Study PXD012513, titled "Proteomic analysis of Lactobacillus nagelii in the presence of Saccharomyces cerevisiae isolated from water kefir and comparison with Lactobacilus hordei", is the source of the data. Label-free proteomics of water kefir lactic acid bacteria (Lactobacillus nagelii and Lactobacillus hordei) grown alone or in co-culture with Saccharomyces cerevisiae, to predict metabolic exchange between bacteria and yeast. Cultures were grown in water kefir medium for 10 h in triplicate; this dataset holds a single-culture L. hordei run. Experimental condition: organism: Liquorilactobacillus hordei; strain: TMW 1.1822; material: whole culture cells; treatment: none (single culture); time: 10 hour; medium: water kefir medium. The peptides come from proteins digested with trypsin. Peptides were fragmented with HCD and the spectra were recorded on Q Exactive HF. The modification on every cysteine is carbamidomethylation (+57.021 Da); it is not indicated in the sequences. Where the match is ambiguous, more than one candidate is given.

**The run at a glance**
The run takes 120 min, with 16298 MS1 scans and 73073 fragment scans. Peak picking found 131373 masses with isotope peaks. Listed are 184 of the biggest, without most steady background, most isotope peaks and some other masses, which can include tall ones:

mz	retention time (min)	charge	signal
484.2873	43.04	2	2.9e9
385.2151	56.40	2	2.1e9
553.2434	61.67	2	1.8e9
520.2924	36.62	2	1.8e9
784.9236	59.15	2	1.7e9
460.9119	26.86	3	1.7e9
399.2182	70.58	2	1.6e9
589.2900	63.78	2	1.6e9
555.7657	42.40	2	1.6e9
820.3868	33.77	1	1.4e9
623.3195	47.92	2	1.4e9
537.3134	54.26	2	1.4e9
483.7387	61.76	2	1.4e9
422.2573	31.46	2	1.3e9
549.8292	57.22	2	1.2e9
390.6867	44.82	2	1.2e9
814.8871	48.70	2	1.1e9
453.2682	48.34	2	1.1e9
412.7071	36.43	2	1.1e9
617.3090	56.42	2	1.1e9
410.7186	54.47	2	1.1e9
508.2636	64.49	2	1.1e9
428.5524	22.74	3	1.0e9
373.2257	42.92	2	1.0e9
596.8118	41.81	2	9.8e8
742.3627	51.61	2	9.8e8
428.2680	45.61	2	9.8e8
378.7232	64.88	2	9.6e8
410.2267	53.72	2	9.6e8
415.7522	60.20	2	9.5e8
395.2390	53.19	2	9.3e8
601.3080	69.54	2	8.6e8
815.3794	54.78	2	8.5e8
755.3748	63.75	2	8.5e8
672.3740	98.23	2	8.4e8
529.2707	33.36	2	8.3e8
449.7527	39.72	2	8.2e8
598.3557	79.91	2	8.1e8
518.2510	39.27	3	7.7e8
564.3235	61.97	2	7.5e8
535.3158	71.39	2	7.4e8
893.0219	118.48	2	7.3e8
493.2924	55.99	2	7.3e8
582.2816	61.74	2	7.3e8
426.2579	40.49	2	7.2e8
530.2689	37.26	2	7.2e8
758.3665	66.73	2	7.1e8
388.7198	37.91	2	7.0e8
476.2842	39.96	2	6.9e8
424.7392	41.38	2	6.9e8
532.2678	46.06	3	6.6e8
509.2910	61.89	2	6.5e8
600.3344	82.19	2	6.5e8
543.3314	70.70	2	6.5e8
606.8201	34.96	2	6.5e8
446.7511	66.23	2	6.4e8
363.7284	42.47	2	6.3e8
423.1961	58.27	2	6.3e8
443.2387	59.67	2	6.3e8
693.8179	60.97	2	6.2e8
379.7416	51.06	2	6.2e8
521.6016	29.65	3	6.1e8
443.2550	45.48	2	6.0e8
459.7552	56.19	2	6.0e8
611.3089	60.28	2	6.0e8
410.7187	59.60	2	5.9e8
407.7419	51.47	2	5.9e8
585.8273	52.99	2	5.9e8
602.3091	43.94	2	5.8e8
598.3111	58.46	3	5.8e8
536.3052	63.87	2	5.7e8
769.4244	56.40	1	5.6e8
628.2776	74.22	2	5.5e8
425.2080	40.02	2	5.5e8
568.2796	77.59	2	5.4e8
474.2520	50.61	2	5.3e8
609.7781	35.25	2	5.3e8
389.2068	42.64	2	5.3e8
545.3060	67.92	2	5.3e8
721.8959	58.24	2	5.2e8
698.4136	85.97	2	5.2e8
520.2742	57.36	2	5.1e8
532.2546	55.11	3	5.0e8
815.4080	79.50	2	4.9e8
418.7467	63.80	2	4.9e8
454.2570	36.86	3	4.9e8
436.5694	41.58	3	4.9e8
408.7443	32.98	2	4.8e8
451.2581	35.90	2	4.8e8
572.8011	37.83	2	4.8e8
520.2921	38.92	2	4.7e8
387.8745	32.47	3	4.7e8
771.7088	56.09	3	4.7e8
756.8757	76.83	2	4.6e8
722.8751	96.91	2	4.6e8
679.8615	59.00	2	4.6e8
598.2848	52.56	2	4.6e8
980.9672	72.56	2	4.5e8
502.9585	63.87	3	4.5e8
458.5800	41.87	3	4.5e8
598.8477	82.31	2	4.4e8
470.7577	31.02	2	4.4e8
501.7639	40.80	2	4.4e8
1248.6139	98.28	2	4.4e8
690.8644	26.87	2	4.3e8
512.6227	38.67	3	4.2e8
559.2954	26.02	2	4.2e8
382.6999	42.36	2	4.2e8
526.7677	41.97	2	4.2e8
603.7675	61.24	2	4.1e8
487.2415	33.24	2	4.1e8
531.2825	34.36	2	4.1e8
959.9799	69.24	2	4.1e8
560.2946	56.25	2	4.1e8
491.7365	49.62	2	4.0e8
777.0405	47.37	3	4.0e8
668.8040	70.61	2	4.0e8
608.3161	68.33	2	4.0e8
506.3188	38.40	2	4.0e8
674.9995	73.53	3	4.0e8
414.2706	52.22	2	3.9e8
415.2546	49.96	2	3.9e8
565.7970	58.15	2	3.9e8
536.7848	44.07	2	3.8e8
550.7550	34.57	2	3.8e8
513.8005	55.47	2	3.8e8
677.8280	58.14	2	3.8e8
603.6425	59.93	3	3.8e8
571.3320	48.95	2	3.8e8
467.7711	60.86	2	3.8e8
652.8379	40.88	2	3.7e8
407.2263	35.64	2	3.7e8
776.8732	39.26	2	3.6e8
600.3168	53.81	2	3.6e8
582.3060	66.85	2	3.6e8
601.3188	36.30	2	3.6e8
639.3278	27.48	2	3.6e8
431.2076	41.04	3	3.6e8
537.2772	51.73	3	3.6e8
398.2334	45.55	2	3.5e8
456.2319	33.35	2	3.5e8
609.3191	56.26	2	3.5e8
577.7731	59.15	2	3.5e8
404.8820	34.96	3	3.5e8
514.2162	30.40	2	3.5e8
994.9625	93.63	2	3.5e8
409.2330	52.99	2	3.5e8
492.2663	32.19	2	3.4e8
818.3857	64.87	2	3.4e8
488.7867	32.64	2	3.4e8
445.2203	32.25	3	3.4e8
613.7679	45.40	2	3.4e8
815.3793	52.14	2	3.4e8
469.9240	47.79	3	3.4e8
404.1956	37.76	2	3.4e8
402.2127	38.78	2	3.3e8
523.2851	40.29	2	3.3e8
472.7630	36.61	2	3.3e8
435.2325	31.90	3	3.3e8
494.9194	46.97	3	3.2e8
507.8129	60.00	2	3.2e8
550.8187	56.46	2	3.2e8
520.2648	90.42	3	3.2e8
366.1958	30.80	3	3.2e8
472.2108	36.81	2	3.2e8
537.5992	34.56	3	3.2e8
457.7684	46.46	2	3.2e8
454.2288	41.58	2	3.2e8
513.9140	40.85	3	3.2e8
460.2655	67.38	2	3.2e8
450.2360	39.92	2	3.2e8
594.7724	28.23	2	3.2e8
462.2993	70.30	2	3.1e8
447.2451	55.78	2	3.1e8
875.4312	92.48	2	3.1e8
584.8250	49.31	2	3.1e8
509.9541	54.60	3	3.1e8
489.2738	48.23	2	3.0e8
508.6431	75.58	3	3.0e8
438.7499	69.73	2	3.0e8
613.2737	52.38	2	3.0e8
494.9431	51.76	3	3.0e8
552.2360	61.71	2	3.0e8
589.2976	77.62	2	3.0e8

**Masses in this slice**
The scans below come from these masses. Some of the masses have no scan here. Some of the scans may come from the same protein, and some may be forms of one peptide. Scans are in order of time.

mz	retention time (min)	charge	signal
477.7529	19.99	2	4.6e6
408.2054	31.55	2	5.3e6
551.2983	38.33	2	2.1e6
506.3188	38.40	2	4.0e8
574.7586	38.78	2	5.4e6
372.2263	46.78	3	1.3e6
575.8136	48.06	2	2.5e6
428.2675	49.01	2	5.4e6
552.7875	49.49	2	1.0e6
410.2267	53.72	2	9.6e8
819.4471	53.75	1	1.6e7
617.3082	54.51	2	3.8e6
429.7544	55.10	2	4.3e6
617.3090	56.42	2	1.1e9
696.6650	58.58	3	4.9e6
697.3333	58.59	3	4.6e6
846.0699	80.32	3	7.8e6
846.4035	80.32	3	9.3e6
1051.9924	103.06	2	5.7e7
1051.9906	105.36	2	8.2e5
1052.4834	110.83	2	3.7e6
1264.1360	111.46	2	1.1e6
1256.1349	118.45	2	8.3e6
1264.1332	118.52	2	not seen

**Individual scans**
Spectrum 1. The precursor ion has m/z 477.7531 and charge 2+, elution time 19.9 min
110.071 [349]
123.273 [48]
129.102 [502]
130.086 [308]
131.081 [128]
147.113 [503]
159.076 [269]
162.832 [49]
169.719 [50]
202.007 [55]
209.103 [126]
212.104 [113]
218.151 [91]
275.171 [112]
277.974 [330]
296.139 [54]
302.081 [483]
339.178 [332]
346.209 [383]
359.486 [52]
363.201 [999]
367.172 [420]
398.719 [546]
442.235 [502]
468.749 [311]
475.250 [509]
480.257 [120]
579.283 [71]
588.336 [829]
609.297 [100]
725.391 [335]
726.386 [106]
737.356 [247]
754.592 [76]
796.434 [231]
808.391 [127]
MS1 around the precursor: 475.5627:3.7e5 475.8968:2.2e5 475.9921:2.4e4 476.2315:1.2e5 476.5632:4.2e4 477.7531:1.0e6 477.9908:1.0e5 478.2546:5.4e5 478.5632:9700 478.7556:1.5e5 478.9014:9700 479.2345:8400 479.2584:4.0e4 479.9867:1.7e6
Peak labels:
147.11  y1
218.15  y2
275.17  y3
346.21  y4
475.25  y5
588.34  y6
725.39  y7
363.20  y7^2
796.43  y8
398.72  y8^2
442.24  y9^2
159.08  b2
367.17  b4
480.26  b5
609.30  b6
737.36  b8
808.39  b9
129.10  y1-H2O
130.09  y1-NH3
212.10  b3-H2O
131.08  a2
339.18  a4
468.75  precursor-H2O^2
209.10  int. AH
110.07  immonium H
Best hit: ASAHIEAGAK (0.99)

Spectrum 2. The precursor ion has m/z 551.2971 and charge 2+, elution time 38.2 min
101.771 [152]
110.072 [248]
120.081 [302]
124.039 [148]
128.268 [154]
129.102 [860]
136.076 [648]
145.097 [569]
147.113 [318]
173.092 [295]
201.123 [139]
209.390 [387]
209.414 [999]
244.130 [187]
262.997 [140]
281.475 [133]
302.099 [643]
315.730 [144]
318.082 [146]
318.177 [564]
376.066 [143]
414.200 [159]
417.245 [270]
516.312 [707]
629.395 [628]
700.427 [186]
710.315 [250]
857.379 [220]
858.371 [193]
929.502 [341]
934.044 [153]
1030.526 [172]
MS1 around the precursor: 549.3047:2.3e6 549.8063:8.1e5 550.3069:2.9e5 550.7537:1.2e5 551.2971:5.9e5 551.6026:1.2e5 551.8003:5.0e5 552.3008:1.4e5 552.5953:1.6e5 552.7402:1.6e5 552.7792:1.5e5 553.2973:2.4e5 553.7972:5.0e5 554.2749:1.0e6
Peak labels:
147.11  y1
318.18  y3
417.25  y4
516.31  y5
629.40  y6
700.43  y7
929.50  y9
173.09  b2
129.10  y1-H2O
145.10  a2
414.20  int. DNAL
Best hit: ATDNALVVNGK (0.99)

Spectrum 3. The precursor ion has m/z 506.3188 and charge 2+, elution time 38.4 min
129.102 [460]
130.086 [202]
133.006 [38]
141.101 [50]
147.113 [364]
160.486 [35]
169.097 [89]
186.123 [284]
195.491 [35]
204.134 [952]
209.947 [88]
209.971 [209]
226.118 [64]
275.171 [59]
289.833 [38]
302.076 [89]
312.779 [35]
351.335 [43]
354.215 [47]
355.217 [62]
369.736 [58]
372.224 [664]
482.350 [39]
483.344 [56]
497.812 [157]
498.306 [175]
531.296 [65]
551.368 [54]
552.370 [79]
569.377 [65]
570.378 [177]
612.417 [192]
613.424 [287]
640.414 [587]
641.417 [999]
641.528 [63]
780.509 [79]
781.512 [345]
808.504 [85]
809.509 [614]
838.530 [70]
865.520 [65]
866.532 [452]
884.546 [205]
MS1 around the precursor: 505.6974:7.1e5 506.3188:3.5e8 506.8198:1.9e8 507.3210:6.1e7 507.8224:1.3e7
Peak labels:
147.11  y1
204.13  y2
275.17  y3
372.22  y4
482.35  b4
569.38  b5
640.41  b6
808.50  b8
865.52  b9
129.10  y1-H2O
130.09  y1-NH3
186.12  y2-H2O
354.22  y4-H2O
551.37  b5-H2O
612.42  a6
780.51  a8
226.12  int. PAG
Best hit: RVLISAPAGK (0.99)

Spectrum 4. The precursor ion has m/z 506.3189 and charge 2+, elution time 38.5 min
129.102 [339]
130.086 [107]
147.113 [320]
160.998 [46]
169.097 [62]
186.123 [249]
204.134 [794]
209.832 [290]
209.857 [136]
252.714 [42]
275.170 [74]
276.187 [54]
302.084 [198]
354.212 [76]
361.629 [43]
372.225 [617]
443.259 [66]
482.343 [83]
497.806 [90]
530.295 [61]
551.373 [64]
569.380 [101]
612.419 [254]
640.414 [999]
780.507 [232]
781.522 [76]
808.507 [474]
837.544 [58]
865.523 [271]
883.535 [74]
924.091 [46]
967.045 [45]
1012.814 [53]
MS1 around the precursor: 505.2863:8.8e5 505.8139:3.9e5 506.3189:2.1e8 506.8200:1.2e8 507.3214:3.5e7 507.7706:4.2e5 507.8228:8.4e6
Same precursor as scan 3 and at about the same time. The peaks in common include that scan's b5, b6, b8, b9, y1, y2, y3 and y4.
Peak labels:
147.11  y1
204.13  y2
275.17  y3
372.23  y4
443.26  y5
530.30  y6
482.34  b4
569.38  b5
640.41  b6
808.51  b8
865.52  b9
129.10  y1-H2O
130.09  y1-NH3
186.12  y2-H2O
354.21  y4-H2O
551.37  b5-H2O
276.19  b5-H2O^2
612.42  a6
780.51  a8
497.81  precursor-NH3^2
169.10  int. AP
Best hit: RVLISAPAGK (0.99)

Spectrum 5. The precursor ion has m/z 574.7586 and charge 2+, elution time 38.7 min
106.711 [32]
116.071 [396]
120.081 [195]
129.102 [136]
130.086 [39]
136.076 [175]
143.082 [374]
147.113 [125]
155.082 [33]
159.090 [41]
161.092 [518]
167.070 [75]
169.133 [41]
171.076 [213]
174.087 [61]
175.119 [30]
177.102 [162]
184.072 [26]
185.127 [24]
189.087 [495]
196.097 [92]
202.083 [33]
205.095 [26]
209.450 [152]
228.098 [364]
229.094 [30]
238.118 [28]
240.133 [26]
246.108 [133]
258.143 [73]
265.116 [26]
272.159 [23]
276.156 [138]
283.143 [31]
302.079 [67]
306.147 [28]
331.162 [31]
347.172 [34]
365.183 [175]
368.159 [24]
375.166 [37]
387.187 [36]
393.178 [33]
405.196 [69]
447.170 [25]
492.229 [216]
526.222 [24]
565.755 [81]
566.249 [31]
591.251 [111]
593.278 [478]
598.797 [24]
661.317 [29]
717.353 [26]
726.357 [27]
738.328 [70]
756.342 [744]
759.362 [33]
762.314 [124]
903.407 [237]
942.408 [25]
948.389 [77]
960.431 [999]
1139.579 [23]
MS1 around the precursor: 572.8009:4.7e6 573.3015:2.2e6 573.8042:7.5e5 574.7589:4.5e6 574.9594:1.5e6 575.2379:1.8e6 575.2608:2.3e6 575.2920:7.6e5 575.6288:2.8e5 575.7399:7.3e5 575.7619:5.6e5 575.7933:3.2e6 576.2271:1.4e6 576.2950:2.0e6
Peak labels:
147.11  y1
276.16  y2
405.20  y3
492.23  y4
593.28  y5
756.34  y6
903.41  y7
960.43  y8
189.09  b2
246.11  b3
393.18  b4
129.10  y1-H2O
130.09  y1-NH3
258.14  y2-H2O
387.19  y3-H2O
738.33  y6-H2O
171.08  b2-H2O
228.10  b3-H2O
375.17  b4-H2O
161.09  a2
365.18  a4
565.76  precursor-H2O^2
566.25  precursor-NH3^2
177.10  int. GF-CO
205.10  int. GF
265.12  int. YT
306.15  int. TGF
368.16  int. GFY
447.17  int. TSEE
120.08  immonium F
136.08  immonium Y
Best hit: STGFYTSEEK (0.99)

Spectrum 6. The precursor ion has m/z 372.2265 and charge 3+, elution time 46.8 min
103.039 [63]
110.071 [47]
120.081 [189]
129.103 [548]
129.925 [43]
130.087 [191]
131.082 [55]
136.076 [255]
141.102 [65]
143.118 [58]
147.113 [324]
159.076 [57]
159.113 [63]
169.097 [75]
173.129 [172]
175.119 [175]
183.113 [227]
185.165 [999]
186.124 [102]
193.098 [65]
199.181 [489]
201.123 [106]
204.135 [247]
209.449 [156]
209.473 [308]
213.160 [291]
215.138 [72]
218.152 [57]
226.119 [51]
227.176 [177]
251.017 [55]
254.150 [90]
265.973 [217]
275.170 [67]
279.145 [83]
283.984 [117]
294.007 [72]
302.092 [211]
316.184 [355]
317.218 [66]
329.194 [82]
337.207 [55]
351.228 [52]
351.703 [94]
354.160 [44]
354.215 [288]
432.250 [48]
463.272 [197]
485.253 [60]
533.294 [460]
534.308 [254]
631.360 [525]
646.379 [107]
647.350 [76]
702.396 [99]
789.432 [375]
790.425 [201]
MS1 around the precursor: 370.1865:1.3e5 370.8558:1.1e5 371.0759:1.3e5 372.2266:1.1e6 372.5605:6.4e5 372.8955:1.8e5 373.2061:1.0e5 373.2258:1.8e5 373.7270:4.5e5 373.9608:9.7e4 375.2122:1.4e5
Peak labels:
147.11  y1
463.27  y4
534.31  y5
631.36  y6
316.18  y6^2
702.40  y7
351.70  y7^2
789.43  y8
213.16  b2
129.10  y1-H2O
130.09  y1-NH3
185.17  a2
226.12  int. PAG
354.22  int. PAGK
485.25  int. PAGKM
Best hit: VLISAPAGKMK (0.99)

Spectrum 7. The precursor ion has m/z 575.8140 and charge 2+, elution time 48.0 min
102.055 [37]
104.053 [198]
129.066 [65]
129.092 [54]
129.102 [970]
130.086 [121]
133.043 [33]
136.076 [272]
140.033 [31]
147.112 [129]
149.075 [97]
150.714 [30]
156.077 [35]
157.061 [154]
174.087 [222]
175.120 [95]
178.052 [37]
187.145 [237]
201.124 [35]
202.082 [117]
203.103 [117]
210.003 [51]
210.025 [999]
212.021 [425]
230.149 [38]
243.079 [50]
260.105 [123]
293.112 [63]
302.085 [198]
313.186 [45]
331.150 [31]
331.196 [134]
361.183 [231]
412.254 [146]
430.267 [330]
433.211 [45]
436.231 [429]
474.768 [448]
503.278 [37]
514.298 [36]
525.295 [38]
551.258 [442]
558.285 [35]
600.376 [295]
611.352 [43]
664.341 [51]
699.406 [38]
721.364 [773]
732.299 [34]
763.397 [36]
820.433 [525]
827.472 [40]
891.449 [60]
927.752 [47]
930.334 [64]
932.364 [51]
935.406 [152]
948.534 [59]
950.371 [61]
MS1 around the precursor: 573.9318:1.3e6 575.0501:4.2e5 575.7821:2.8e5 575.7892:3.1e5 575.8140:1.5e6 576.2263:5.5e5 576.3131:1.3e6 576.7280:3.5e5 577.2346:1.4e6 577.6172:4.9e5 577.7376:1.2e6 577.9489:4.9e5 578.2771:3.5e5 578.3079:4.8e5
Peak labels:
175.12  y1
436.23  y4
551.26  y5
664.34  y6
721.36  y7
361.18  y7^2
820.43  y8
948.53  y9
474.77  y9^2
525.30  y10^2
203.10  b2
331.20  b3
430.27  b4
600.38  b6
313.19  b3-H2O
412.25  b4-H2O
230.15  int. TK
433.21  int. IN[+0.9840]GF
Best hit: TTKVGIN[+0.9840]GFGR (0.99)

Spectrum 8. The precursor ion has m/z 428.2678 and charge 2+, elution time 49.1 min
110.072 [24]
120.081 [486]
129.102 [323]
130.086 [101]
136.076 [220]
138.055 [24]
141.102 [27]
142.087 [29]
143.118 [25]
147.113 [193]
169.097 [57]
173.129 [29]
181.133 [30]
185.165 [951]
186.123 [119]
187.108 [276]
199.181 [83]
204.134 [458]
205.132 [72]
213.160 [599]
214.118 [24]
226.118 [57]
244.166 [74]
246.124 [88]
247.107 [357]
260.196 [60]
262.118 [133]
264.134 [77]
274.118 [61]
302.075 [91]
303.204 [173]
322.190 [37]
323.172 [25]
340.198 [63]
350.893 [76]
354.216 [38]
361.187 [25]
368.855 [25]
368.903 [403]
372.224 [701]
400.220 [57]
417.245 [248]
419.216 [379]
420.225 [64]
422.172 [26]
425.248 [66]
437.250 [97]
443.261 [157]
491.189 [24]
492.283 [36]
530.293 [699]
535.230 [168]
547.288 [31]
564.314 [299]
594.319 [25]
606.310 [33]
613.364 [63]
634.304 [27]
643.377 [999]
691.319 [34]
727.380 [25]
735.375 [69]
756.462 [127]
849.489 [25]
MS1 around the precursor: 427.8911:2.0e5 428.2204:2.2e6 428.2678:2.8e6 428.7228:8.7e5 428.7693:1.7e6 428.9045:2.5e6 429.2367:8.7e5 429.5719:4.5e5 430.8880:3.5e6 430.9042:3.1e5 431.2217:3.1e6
Against scan 3, this peptide measures about 156.10 Da lighter. Shared peaks include that scan's y1, y2 and y4.
Peak labels:
147.11  y1
204.13  y2
372.22  y4
443.26  y5
530.29  y6
643.38  y7
322.19  y7^2
756.46  y8
213.16  b2
129.10  y1-H2O
130.09  y1-NH3
186.12  y2-H2O
187.11  y2-NH3
354.22  y4-H2O
185.17  a2
141.10  int. AP-CO
169.10  int. AP
226.12  int. PAG
Best hit: VLISAPAGK (0.99)
Probably co-isolated: QYFNVGK (2+, m/z 428.22): y3 303.20, y4 417.25, y5 564.31, y6 727.38

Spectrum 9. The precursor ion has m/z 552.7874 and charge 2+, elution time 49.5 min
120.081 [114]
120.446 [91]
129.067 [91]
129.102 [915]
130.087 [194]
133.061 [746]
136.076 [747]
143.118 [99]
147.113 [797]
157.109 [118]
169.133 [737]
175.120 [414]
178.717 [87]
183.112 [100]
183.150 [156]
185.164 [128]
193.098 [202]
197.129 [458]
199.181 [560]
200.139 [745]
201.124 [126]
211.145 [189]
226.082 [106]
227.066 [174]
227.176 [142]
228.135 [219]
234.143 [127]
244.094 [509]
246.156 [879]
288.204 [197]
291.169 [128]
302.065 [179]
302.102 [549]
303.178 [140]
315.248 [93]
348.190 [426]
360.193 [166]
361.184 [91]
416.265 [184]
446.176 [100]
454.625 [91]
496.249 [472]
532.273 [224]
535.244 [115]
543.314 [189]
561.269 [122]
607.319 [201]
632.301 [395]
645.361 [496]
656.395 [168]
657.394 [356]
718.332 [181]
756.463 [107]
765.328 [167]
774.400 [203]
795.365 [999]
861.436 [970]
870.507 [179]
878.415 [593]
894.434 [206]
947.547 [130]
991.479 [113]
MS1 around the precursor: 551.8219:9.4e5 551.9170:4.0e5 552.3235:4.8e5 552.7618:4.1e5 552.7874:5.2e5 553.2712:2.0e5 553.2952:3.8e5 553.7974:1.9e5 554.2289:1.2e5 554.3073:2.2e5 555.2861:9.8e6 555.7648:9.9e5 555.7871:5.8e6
Peak labels:
175.12  y1
246.16  y2
361.18  y3
561.27  y5
632.30  y6
795.37  y7
894.43  y8
991.48  y9
496.25  y9^2
211.15  b2
157.11  y1-H2O
183.15  a2
360.19  int. PVY
136.08  immonium Y
Best hit: IPVYAEADAR (0.99)

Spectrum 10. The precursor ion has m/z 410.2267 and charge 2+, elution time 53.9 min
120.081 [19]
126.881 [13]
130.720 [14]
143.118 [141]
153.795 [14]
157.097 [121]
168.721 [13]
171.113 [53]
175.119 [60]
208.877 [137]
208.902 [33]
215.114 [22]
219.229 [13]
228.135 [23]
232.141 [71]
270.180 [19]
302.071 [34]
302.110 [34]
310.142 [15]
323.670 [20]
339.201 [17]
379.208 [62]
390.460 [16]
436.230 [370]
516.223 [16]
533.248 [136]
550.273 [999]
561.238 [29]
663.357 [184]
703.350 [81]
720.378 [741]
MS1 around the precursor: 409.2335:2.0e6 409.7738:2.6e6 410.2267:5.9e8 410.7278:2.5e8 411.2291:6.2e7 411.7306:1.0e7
Peak labels:
175.12  y1
232.14  y2
379.21  y3
436.23  y4
550.27  y5
663.36  y6
720.38  y7
157.10  b2
270.18  b3
215.11  y2-NH3
533.25  y5-NH3
323.67  y6-NH3^2
703.35  y7-NH3
143.12  int. GI-CO
171.11  int. GI
228.14  int. IN
120.08  immonium F
Best hit: VGINGFGR (0.99)

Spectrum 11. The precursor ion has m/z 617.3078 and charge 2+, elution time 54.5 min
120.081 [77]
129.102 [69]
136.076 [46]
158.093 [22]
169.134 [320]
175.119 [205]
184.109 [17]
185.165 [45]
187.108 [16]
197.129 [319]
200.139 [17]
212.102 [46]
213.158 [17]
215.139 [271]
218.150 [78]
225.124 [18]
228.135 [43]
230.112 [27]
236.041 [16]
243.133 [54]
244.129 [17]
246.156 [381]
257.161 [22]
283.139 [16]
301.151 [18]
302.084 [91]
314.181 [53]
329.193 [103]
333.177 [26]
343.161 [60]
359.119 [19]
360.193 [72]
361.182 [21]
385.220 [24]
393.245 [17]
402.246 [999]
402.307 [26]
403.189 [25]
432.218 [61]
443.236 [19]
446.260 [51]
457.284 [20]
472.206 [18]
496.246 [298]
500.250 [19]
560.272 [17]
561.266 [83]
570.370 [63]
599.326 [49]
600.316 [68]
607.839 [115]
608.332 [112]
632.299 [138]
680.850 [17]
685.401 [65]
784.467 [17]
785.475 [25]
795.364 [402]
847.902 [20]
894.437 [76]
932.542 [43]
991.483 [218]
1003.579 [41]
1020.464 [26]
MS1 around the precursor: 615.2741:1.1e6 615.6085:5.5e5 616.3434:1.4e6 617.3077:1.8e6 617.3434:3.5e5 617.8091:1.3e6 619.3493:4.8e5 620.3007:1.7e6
Against scan 9, this peptide measures about 129.04 Da heavier. Recurring here: scan 9's y2, y3, y5, y6, y7, y8, y9 and y9^2.
Peak labels:
175.12  y1
246.16  y2
361.18  y3
432.22  y4
561.27  y5
632.30  y6
795.36  y7
894.44  y8
991.48  y9
496.25  y9^2
243.13  b2
158.09  y1-NH3
225.12  b2-H2O
215.14  a2
360.19  int. PVY
560.27  int. PVYAE
136.08  immonium Y
Best hit: EIPVYAEADAR (0.99)
Probably co-isolated: QTAFVDLKPGR (2+, m/z 616.34): b2 230.11, b3 301.15, y3 329.19, y5 570.37, y6 685.40, y7 784.47

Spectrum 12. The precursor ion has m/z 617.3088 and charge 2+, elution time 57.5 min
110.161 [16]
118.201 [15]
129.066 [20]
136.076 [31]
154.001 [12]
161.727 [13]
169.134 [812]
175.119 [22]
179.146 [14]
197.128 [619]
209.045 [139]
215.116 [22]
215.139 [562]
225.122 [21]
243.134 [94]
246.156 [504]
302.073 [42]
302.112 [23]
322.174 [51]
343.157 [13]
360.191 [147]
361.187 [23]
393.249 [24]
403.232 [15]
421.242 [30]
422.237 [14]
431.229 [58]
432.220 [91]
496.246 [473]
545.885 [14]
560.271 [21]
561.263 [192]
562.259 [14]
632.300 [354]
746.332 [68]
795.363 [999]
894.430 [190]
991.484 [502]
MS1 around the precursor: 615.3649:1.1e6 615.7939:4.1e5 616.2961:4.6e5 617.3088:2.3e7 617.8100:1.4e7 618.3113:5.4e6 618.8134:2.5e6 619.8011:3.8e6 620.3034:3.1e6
Same precursor as scan 11, but 3 min later. The peaks in common include scan 11's y3, y4, y5, y6, y7, y8, y9 and y9^2.
Peak labels:
175.12  y1
246.16  y2
361.19  y3
432.22  y4
561.26  y5
632.30  y6
795.36  y7
894.43  y8
991.48  y9
496.25  y9^2
243.13  b2
225.12  b2-H2O
322.17  b3-H2O
421.24  b4-H2O
215.14  a2
169.13  int. PV-CO
197.13  int. PV
360.19  int. PVY
431.23  int. PVYA
560.27  int. PVYAE
136.08  immonium Y
Best hit: EIPVYAEADAR (0.99)

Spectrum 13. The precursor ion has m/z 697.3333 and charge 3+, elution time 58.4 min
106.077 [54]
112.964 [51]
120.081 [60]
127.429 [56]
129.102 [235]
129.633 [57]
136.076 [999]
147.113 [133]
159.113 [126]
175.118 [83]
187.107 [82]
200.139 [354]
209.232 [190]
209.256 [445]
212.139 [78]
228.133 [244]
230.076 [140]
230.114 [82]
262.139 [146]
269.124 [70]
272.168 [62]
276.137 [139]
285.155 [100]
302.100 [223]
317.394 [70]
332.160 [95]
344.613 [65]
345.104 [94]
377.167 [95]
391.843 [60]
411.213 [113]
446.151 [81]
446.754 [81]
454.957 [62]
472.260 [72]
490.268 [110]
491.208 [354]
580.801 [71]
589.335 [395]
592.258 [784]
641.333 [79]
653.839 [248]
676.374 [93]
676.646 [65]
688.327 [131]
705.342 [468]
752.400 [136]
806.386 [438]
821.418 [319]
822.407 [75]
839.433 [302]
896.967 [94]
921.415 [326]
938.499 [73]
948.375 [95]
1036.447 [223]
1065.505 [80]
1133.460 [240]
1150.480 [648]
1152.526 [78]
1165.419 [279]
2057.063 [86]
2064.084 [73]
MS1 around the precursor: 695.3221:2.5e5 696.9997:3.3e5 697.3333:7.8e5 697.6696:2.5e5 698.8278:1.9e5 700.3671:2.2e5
Peak labels:
147.11  y1
262.14  y2
377.17  y3
491.21  y4
592.26  y5
705.34  y6
806.39  y7
921.42  y8
1036.45  y9
1150.48  y10
276.14  b2
490.27  b4
589.34  b5
752.40  b6
839.43  b7
938.50  b8
129.10  y1-H2O
1133.46  y10-NH3
212.14  b2-CH4SO
472.26  b4-H2O
821.42  b7-H2O
822.41  b7-NH3
411.21  b7-H2O^2
159.11  int. SV-CO
187.11  int. SV
230.08  int. ND
345.10  int. NDD
446.15  int. NDDT
136.08  immonium Y
Best hit: M[+15.9949]KTIVYSVNDDTLTNDDK isolated at M+2 (0.99)

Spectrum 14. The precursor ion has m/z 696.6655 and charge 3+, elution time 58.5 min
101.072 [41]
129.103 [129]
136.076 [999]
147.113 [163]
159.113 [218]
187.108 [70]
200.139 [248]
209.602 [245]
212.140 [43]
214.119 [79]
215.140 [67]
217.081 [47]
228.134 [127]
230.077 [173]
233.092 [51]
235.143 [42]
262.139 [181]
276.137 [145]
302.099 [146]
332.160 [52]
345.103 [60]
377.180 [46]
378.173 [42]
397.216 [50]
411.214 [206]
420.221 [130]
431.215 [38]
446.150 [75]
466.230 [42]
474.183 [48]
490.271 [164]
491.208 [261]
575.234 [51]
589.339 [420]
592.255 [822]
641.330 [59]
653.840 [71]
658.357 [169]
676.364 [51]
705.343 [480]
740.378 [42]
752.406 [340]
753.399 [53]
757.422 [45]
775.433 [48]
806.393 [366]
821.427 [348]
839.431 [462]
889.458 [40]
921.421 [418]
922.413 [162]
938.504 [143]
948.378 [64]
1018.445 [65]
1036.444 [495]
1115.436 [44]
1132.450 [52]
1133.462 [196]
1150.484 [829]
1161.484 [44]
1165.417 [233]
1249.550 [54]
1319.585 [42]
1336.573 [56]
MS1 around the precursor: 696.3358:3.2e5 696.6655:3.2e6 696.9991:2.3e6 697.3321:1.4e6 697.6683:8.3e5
Peak labels:
147.11  y1
262.14  y2
491.21  y4
592.26  y5
705.34  y6
806.39  y7
921.42  y8
1036.44  y9
1150.48  y10
1249.55  y11
1336.57  y12
276.14  b2
377.18  b3
490.27  b4
589.34  b5
752.41  b6
839.43  b7
420.22  b7^2
938.50  b8
129.10  y1-H2O
474.18  y4-NH3
575.23  y5-NH3
1018.45  y9-H2O
1133.46  y10-NH3
1319.59  y12-NH3
212.14  b2-CH4SO
775.43  b7-CH4SO
821.43  b7-H2O
411.21  b7-H2O^2
159.11  int. SV-CO
187.11  int. SV
214.12  int. VN
215.14  int. TI
217.08  int. DT
230.08  int. ND
345.10  int. NDD
431.22  int. DTLT
446.15  int. NDDT
136.08  immonium Y
Best hit: M[+15.9949]KTIVYSVNDDTLTNDDK (0.99)

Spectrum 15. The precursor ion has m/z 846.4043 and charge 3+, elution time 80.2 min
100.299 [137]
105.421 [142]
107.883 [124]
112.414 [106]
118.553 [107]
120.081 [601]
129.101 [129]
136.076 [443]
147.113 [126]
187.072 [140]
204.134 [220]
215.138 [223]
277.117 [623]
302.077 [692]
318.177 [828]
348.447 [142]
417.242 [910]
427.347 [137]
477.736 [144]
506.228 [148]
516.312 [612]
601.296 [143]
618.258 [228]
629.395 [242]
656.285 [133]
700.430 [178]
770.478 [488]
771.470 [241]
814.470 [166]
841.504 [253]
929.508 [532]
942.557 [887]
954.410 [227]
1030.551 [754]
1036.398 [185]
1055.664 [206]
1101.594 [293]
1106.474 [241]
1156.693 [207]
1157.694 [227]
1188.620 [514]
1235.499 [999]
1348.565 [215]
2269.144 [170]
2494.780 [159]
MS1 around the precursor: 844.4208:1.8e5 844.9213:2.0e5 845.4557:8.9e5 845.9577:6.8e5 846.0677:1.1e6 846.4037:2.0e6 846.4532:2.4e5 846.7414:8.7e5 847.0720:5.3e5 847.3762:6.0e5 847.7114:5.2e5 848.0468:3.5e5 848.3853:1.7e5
Peak labels:
147.11  y1
204.13  y2
318.18  y3
417.24  y4
516.31  y5
629.40  y6
700.43  y7
814.47  y8
929.51  y9
1030.55  y10
1101.59  y11
1188.62  y12
1106.47  b10
1235.50  b11
618.26  b11^2
1348.57  b12
954.41  b18^2
129.10  y1-H2O
187.07  int. DA
120.08  immonium F
136.08  immonium Y
Best hit: YDTAHGQFDAEISATDNALVVNGK isolated at M+1 (0.99)

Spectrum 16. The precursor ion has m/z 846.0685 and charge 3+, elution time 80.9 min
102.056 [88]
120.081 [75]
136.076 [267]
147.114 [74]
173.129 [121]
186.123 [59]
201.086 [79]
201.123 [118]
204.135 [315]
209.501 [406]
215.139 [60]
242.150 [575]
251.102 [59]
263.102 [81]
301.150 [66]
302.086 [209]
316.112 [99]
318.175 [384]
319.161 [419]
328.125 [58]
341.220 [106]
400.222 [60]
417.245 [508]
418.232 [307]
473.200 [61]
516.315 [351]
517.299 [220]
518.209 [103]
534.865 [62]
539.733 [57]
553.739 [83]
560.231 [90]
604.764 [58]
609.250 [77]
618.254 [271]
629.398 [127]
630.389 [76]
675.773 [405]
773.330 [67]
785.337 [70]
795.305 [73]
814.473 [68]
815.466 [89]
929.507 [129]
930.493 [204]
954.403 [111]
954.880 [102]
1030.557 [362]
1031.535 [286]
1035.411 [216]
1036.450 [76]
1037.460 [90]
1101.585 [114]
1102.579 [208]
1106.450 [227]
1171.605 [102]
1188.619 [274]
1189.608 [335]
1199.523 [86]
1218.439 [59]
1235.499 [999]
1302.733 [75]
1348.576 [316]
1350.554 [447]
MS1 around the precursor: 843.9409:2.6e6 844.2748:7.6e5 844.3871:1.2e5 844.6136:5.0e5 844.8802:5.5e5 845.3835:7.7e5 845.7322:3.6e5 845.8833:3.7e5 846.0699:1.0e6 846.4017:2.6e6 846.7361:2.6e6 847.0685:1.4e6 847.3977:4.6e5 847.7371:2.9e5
Relative to scan 2, the neutral mass is about 1434.60 Da heavier. Recurring here: scan 2's y1, y3, y4, y5, y6 and y9.
Peak labels:
147.11  y1
204.14  y2
318.18  y3
417.25  y4
516.32  y5
629.40  y6
814.47  y8
929.51  y9
1030.56  y10
1101.59  y11
1188.62  y12
773.33  b7
1035.41  b9
518.21  b9^2
1106.45  b10
553.74  b10^2
1235.50  b11
618.25  b11^2
1348.58  b12
954.40  b18^2
186.12  y2-H2O
301.15  y3-NH3
400.22  y4-NH3
1171.61  y12-NH3
609.25  b11-H2O^2
251.10  a2
173.13  int. IS-CO
201.09  int. AE
201.12  int. IS
263.10  int. FD
316.11  int. DAE
102.06  immonium E
120.08  immonium F
136.08  immonium Y
Best hit: YDTAHGQFDAEISATDNALVVNGK (0.99)

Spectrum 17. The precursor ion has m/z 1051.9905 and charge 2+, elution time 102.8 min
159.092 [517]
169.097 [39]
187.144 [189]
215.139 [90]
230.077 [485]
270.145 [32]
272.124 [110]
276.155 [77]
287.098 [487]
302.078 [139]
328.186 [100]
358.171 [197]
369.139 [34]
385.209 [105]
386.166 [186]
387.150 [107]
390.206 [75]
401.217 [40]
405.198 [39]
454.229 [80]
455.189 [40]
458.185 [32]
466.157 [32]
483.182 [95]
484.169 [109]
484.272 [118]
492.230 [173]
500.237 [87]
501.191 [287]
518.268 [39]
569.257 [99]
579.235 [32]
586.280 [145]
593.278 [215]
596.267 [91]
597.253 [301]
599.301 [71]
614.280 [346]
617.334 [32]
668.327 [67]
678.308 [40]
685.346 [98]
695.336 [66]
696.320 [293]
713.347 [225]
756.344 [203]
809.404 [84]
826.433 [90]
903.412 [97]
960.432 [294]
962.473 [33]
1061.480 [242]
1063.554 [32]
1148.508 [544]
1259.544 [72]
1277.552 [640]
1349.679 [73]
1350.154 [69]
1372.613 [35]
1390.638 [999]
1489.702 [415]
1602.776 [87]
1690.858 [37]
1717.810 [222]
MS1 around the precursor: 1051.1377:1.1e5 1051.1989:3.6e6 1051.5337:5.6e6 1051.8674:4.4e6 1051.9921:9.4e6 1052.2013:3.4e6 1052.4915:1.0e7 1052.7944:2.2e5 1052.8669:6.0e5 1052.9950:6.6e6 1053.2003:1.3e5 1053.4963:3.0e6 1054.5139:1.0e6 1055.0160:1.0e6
Against scan 5, the neutral mass is about 954.46 Da heavier. The peaks in common include that scan's y2, y3, y4, y5, y6, y7 and y8.
Peak labels:
276.16  y2
405.20  y3
492.23  y4
593.28  y5
756.34  y6
903.41  y7
960.43  y8
1061.48  y9
1148.51  y10
1277.55  y11
1390.64  y12
1489.70  y13
1602.78  y14
1717.81  y15
230.08  b2
287.10  b3
386.17  b4
501.19  b5
614.28  b6
713.35  b7
826.43  b8
1259.54  y11-H2O
1372.61  y12-H2O
369.14  b4-NH3
483.18  b5-H2O
484.17  b5-NH3
596.27  b6-H2O
597.25  b6-NH3
695.34  b7-H2O
696.32  b7-NH3
809.40  b8-NH3
358.17  a4
586.28  a6
685.35  a7
272.12  int. DGV
328.19  int. VDL
385.21  int. GVDL
387.15  int. DGVD
Best hit: NDGVDLVLESTGFYTSEEK (0.99)

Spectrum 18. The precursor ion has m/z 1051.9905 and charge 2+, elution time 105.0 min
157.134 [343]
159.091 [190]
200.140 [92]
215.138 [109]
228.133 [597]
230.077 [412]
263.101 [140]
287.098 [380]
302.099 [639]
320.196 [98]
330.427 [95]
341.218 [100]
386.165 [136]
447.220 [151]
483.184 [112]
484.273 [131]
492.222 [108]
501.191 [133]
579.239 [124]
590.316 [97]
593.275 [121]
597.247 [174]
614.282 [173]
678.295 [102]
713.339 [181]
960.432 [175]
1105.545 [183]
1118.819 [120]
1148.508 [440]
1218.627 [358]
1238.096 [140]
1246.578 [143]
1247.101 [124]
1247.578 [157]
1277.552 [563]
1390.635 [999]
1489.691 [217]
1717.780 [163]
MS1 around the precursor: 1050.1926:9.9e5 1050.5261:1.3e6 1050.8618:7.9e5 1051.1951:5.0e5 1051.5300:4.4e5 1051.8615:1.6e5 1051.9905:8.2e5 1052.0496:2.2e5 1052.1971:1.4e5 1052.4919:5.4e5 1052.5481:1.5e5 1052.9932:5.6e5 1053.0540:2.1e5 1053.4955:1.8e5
The same precursor as scan 17, but 2 min later. Recurring here: that scan's b7, y4, y5, y8, y10, y11, y12 and y13.
Peak labels:
492.22  y4
593.28  y5
960.43  y8
1148.51  y10
1277.55  y11
1390.64  y12
1489.69  y13
230.08  b2
287.10  b3
386.17  b4
501.19  b5
614.28  b6
713.34  b7
483.18  b5-H2O
597.25  b6-NH3
Best hit: NDGVDLVLESTGFYTSEEK (0.99)

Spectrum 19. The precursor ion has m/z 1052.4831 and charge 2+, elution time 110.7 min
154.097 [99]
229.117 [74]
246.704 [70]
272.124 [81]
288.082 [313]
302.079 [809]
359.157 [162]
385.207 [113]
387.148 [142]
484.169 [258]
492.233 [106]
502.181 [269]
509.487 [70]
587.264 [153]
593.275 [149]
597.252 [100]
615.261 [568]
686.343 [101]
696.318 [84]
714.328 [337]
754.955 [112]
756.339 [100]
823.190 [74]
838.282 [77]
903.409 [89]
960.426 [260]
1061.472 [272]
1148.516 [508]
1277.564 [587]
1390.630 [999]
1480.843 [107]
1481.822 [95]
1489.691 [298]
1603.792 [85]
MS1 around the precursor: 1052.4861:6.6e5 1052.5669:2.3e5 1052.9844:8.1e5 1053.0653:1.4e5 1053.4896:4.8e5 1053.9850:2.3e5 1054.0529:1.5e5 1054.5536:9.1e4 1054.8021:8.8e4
Compared with scan 17, this peptide measures about 0.99 Da heavier. Recurring here: that scan's y6, y7, y8, y9, y10, y11, y12 and y13. Moved by the same mass: that scan's b3 to 288.08, b4 to 387.15, b5 to 502.18, b6 to 615.26, b7 to 714.33.
Peak labels:
492.23  y4
593.28  y5
756.34  y6
903.41  y7
960.43  y8
1061.47  y9
1148.52  y10
1277.56  y11
1390.63  y12
1489.69  y13
288.08  b3
387.15  b4
502.18  b5
615.26  b6
714.33  b7
484.17  b5-H2O
597.25  b6-H2O
696.32  b7-H2O
359.16  a4
587.26  a6
229.12  int. DL
272.12  int. DGV
385.21  int. GVDL
Best hit: N[+0.9840]DGVDLVLESTGFYTSEEK (0.99)

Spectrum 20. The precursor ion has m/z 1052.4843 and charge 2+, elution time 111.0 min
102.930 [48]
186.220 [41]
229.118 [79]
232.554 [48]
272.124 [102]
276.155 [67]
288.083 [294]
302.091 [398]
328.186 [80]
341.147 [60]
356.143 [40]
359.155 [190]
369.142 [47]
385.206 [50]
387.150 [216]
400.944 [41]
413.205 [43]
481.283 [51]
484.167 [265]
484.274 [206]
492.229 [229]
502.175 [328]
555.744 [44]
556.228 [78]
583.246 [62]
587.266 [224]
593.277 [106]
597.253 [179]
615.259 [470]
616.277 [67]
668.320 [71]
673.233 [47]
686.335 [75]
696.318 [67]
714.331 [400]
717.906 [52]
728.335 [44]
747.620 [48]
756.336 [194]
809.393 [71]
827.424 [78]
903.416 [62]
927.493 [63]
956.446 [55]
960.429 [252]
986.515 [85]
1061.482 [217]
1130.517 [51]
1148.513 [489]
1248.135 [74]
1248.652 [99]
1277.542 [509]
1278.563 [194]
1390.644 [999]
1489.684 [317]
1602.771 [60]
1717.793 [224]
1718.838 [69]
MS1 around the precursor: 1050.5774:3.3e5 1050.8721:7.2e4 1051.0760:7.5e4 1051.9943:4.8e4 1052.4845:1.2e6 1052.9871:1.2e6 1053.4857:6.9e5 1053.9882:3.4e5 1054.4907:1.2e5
Same precursor as scan 19 and at about the same time. Shared peaks include scan 19's y6, y7, y8, y9, y10, y11, y12 and y13.
Peak labels:
276.16  y2
492.23  y4
593.28  y5
756.34  y6
903.42  y7
960.43  y8
1061.48  y9
1148.51  y10
1277.54  y11
1390.64  y12
1489.68  y13
1602.77  y14
1717.79  y15
288.08  b3
387.15  b4
502.18  b5
615.26  b6
714.33  b7
827.42  b8
956.45  b9
1130.52  y10-H2O
369.14  b4-H2O
484.17  b5-H2O
597.25  b6-H2O
696.32  b7-H2O
809.39  b8-H2O
359.16  a4
587.27  a6
686.34  a7
229.12  int. DL
272.12  int. DGV
328.19  int. VDL
385.21  int. GVDL
Best hit: N[+0.9840]DGVDLVLESTGFYTSEEK (0.99)

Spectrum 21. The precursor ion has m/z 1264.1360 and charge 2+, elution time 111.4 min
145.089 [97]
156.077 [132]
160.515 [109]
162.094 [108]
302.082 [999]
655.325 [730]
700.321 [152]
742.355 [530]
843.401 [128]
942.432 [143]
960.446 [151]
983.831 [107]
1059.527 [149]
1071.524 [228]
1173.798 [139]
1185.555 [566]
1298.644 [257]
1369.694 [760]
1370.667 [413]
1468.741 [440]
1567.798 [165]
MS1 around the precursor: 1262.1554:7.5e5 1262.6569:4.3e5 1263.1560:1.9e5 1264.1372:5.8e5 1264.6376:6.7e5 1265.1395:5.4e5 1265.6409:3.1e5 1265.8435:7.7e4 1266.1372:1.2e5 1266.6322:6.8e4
Peak labels:
156.08  y1
655.33  y6
742.36  y7
843.40  y8
1071.52  y10
1185.56  y11
1298.64  y12
1369.69  y13
1468.74  y14
1567.80  y15
960.45  b9
1059.53  b10
700.32  b7-H2O
942.43  b9-H2O
Best hit: IAETSESLEVVAINDLTSPAM[+15.9949]LAH (0.90)

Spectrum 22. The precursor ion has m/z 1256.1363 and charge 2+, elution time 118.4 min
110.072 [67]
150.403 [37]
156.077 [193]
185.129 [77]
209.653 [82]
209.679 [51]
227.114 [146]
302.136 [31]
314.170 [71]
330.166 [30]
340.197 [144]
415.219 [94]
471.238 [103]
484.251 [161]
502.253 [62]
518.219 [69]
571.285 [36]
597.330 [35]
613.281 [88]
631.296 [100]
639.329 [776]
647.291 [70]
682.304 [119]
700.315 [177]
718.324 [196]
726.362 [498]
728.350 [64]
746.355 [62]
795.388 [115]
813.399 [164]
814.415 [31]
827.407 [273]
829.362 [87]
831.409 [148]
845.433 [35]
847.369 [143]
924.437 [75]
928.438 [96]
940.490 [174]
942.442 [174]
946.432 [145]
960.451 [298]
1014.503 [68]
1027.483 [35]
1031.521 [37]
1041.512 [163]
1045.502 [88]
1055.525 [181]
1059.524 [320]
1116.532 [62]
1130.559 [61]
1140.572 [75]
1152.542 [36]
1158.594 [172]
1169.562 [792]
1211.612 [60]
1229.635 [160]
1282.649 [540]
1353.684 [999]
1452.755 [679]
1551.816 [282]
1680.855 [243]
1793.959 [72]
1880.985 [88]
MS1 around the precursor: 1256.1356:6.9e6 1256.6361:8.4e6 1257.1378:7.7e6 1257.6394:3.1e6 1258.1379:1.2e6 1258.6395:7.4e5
Relative to scan 21, the neutral mass is about 16.00 Da lighter. Recurring here: scan 21's b9, b10 and y1. Shifted by that mass: that scan's y6 to 639.33, y7 to 726.36, y8 to 827.41, y10 to 1055.53, y11 to 1169.56.
Peak labels:
156.08  y1
227.11  y2
340.20  y3
471.24  y4
639.33  y6
726.36  y7
827.41  y8
940.49  y9
1055.53  y10
1169.56  y11
1282.65  y12
1353.68  y13
1452.76  y14
1551.82  y15
1680.86  y16
1793.96  y17
1880.99  y18
185.13  b2
314.17  b3
415.22  b4
502.25  b5
631.30  b6
718.32  b7
831.41  b8
960.45  b9
1059.52  b10
1158.59  b11
1229.64  b12
1152.54  y11-NH3
613.28  b6-H2O
700.32  b7-H2O
813.40  b8-H2O
942.44  b9-H2O
1041.51  b10-H2O
1140.57  b11-H2O
1211.61  b12-H2O
1031.52  a10
302.14  int. AET
330.17  int. ESL
110.07  immonium H
Best hit: IAETSESLEVVAINDLTSPAMLAH (0.99)

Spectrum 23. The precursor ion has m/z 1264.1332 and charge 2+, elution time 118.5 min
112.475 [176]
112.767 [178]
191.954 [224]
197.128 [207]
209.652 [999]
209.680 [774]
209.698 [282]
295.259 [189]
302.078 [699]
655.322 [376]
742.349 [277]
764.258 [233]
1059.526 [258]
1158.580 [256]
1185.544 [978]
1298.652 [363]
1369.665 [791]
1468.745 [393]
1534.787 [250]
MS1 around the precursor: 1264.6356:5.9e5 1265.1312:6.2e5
Same precursor as scan 21, but 7 min later. The peaks in common include that scan's b10, y6, y7, y11, y12, y13 and y14.
Peak labels:
655.32  y6
742.35  y7
1185.54  y11
1298.65  y12
1369.67  y13
1468.75  y14
1059.53  b10
1158.58  b11
Best hit: IAETSESLEVVAINDLTSPAM[+15.9949]LAH (0.90)

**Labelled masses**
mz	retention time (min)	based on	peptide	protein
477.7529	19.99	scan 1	ASAHIEAGAK	Glyceraldehyde-3-phosphate dehydrogenase (A0A3Q8CSH0)
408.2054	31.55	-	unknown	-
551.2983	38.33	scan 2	ATDNALVVNGK	Glyceraldehyde-3-phosphate dehydrogenase (A0A3Q8CSH0)
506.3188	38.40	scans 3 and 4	RVLISAPAGK	Glyceraldehyde-3-phosphate dehydrogenase (A0A3Q8CSH0)
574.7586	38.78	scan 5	STGFYTSEEK	Glyceraldehyde-3-phosphate dehydrogenase (A0A3Q8CSH0)
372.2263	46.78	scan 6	VLISAPAGKMK	Glyceraldehyde-3-phosphate dehydrogenase (A0A3Q8CSH0)
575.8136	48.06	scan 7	TTKVGIN[+0.9840]GFGR	Glyceraldehyde-3-phosphate dehydrogenase (A0A3Q8CSH0)
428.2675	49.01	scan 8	VLISAPAGK	Glyceraldehyde-3-phosphate dehydrogenase (A0A3Q8CSH0)
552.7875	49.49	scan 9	IPVYAEADAR	Glyceraldehyde-3-phosphate dehydrogenase (A0A3Q8CSH0)
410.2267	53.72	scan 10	VGINGFGR	Glyceraldehyde-3-phosphate dehydrogenase (A0A3Q8CSH0)
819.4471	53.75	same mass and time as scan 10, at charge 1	VGINGFGR	Glyceraldehyde-3-phosphate dehydrogenase (A0A3Q8CSH0)
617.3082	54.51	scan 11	EIPVYAEADAR	Glyceraldehyde-3-phosphate dehydrogenase (A0A3Q8CSH0)
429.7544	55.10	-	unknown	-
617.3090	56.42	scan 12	EIPVYAEADAR	Glyceraldehyde-3-phosphate dehydrogenase (A0A3Q8CSH0)
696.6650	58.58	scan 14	M[+15.9949]KTIVYSVNDDTLTNDDK	Glyceraldehyde-3-phosphate dehydrogenase (A0A3Q8CSH0)
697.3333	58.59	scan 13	M[+15.9949]KTIVYSVNDDTLTNDDK isolated at M+2	Glyceraldehyde-3-phosphate dehydrogenase (A0A3Q8CSH0)
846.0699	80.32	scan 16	YDTAHGQFDAEISATDNALVVNGK	Glyceraldehyde-3-phosphate dehydrogenase (A0A3Q8CSH0)
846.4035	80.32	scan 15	YDTAHGQFDAEISATDNALVVNGK isolated at M+1	Glyceraldehyde-3-phosphate dehydrogenase (A0A3Q8CSH0)
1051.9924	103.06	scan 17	NDGVDLVLESTGFYTSEEK	Glyceraldehyde-3-phosphate dehydrogenase (A0A3Q8CSH0)
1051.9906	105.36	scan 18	NDGVDLVLESTGFYTSEEK	Glyceraldehyde-3-phosphate dehydrogenase (A0A3Q8CSH0)
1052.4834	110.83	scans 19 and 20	N[+0.9840]DGVDLVLESTGFYTSEEK	Glyceraldehyde-3-phosphate dehydrogenase (A0A3Q8CSH0)
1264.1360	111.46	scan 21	IAETSESLEVVAINDLTSPAM[+15.9949]LAH	Glyceraldehyde-3-phosphate dehydrogenase (A0A3Q8CSH0)
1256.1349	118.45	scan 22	IAETSESLEVVAINDLTSPAMLAH	Glyceraldehyde-3-phosphate dehydrogenase (A0A3Q8CSH0)
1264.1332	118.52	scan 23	IAETSESLEVVAINDLTSPAM[+15.9949]LAH	Glyceraldehyde-3-phosphate dehydrogenase (A0A3Q8CSH0)

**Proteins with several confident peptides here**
- Scans 1, 2, 3, 4, 5, 6, 7, 8, 9, 10, 11, 12, 13, 14, 15, 16, 17, 18, 19, 20, 21, 22 and 23: 14 peptides of Glyceraldehyde-3-phosphate dehydrogenase (BSQ49_03160, A0A3Q8CSH0, Liquorilactobacillus hordei). These scans cover residues 2-12, 21-44, 48-82 and 89-145 of its 337 residues.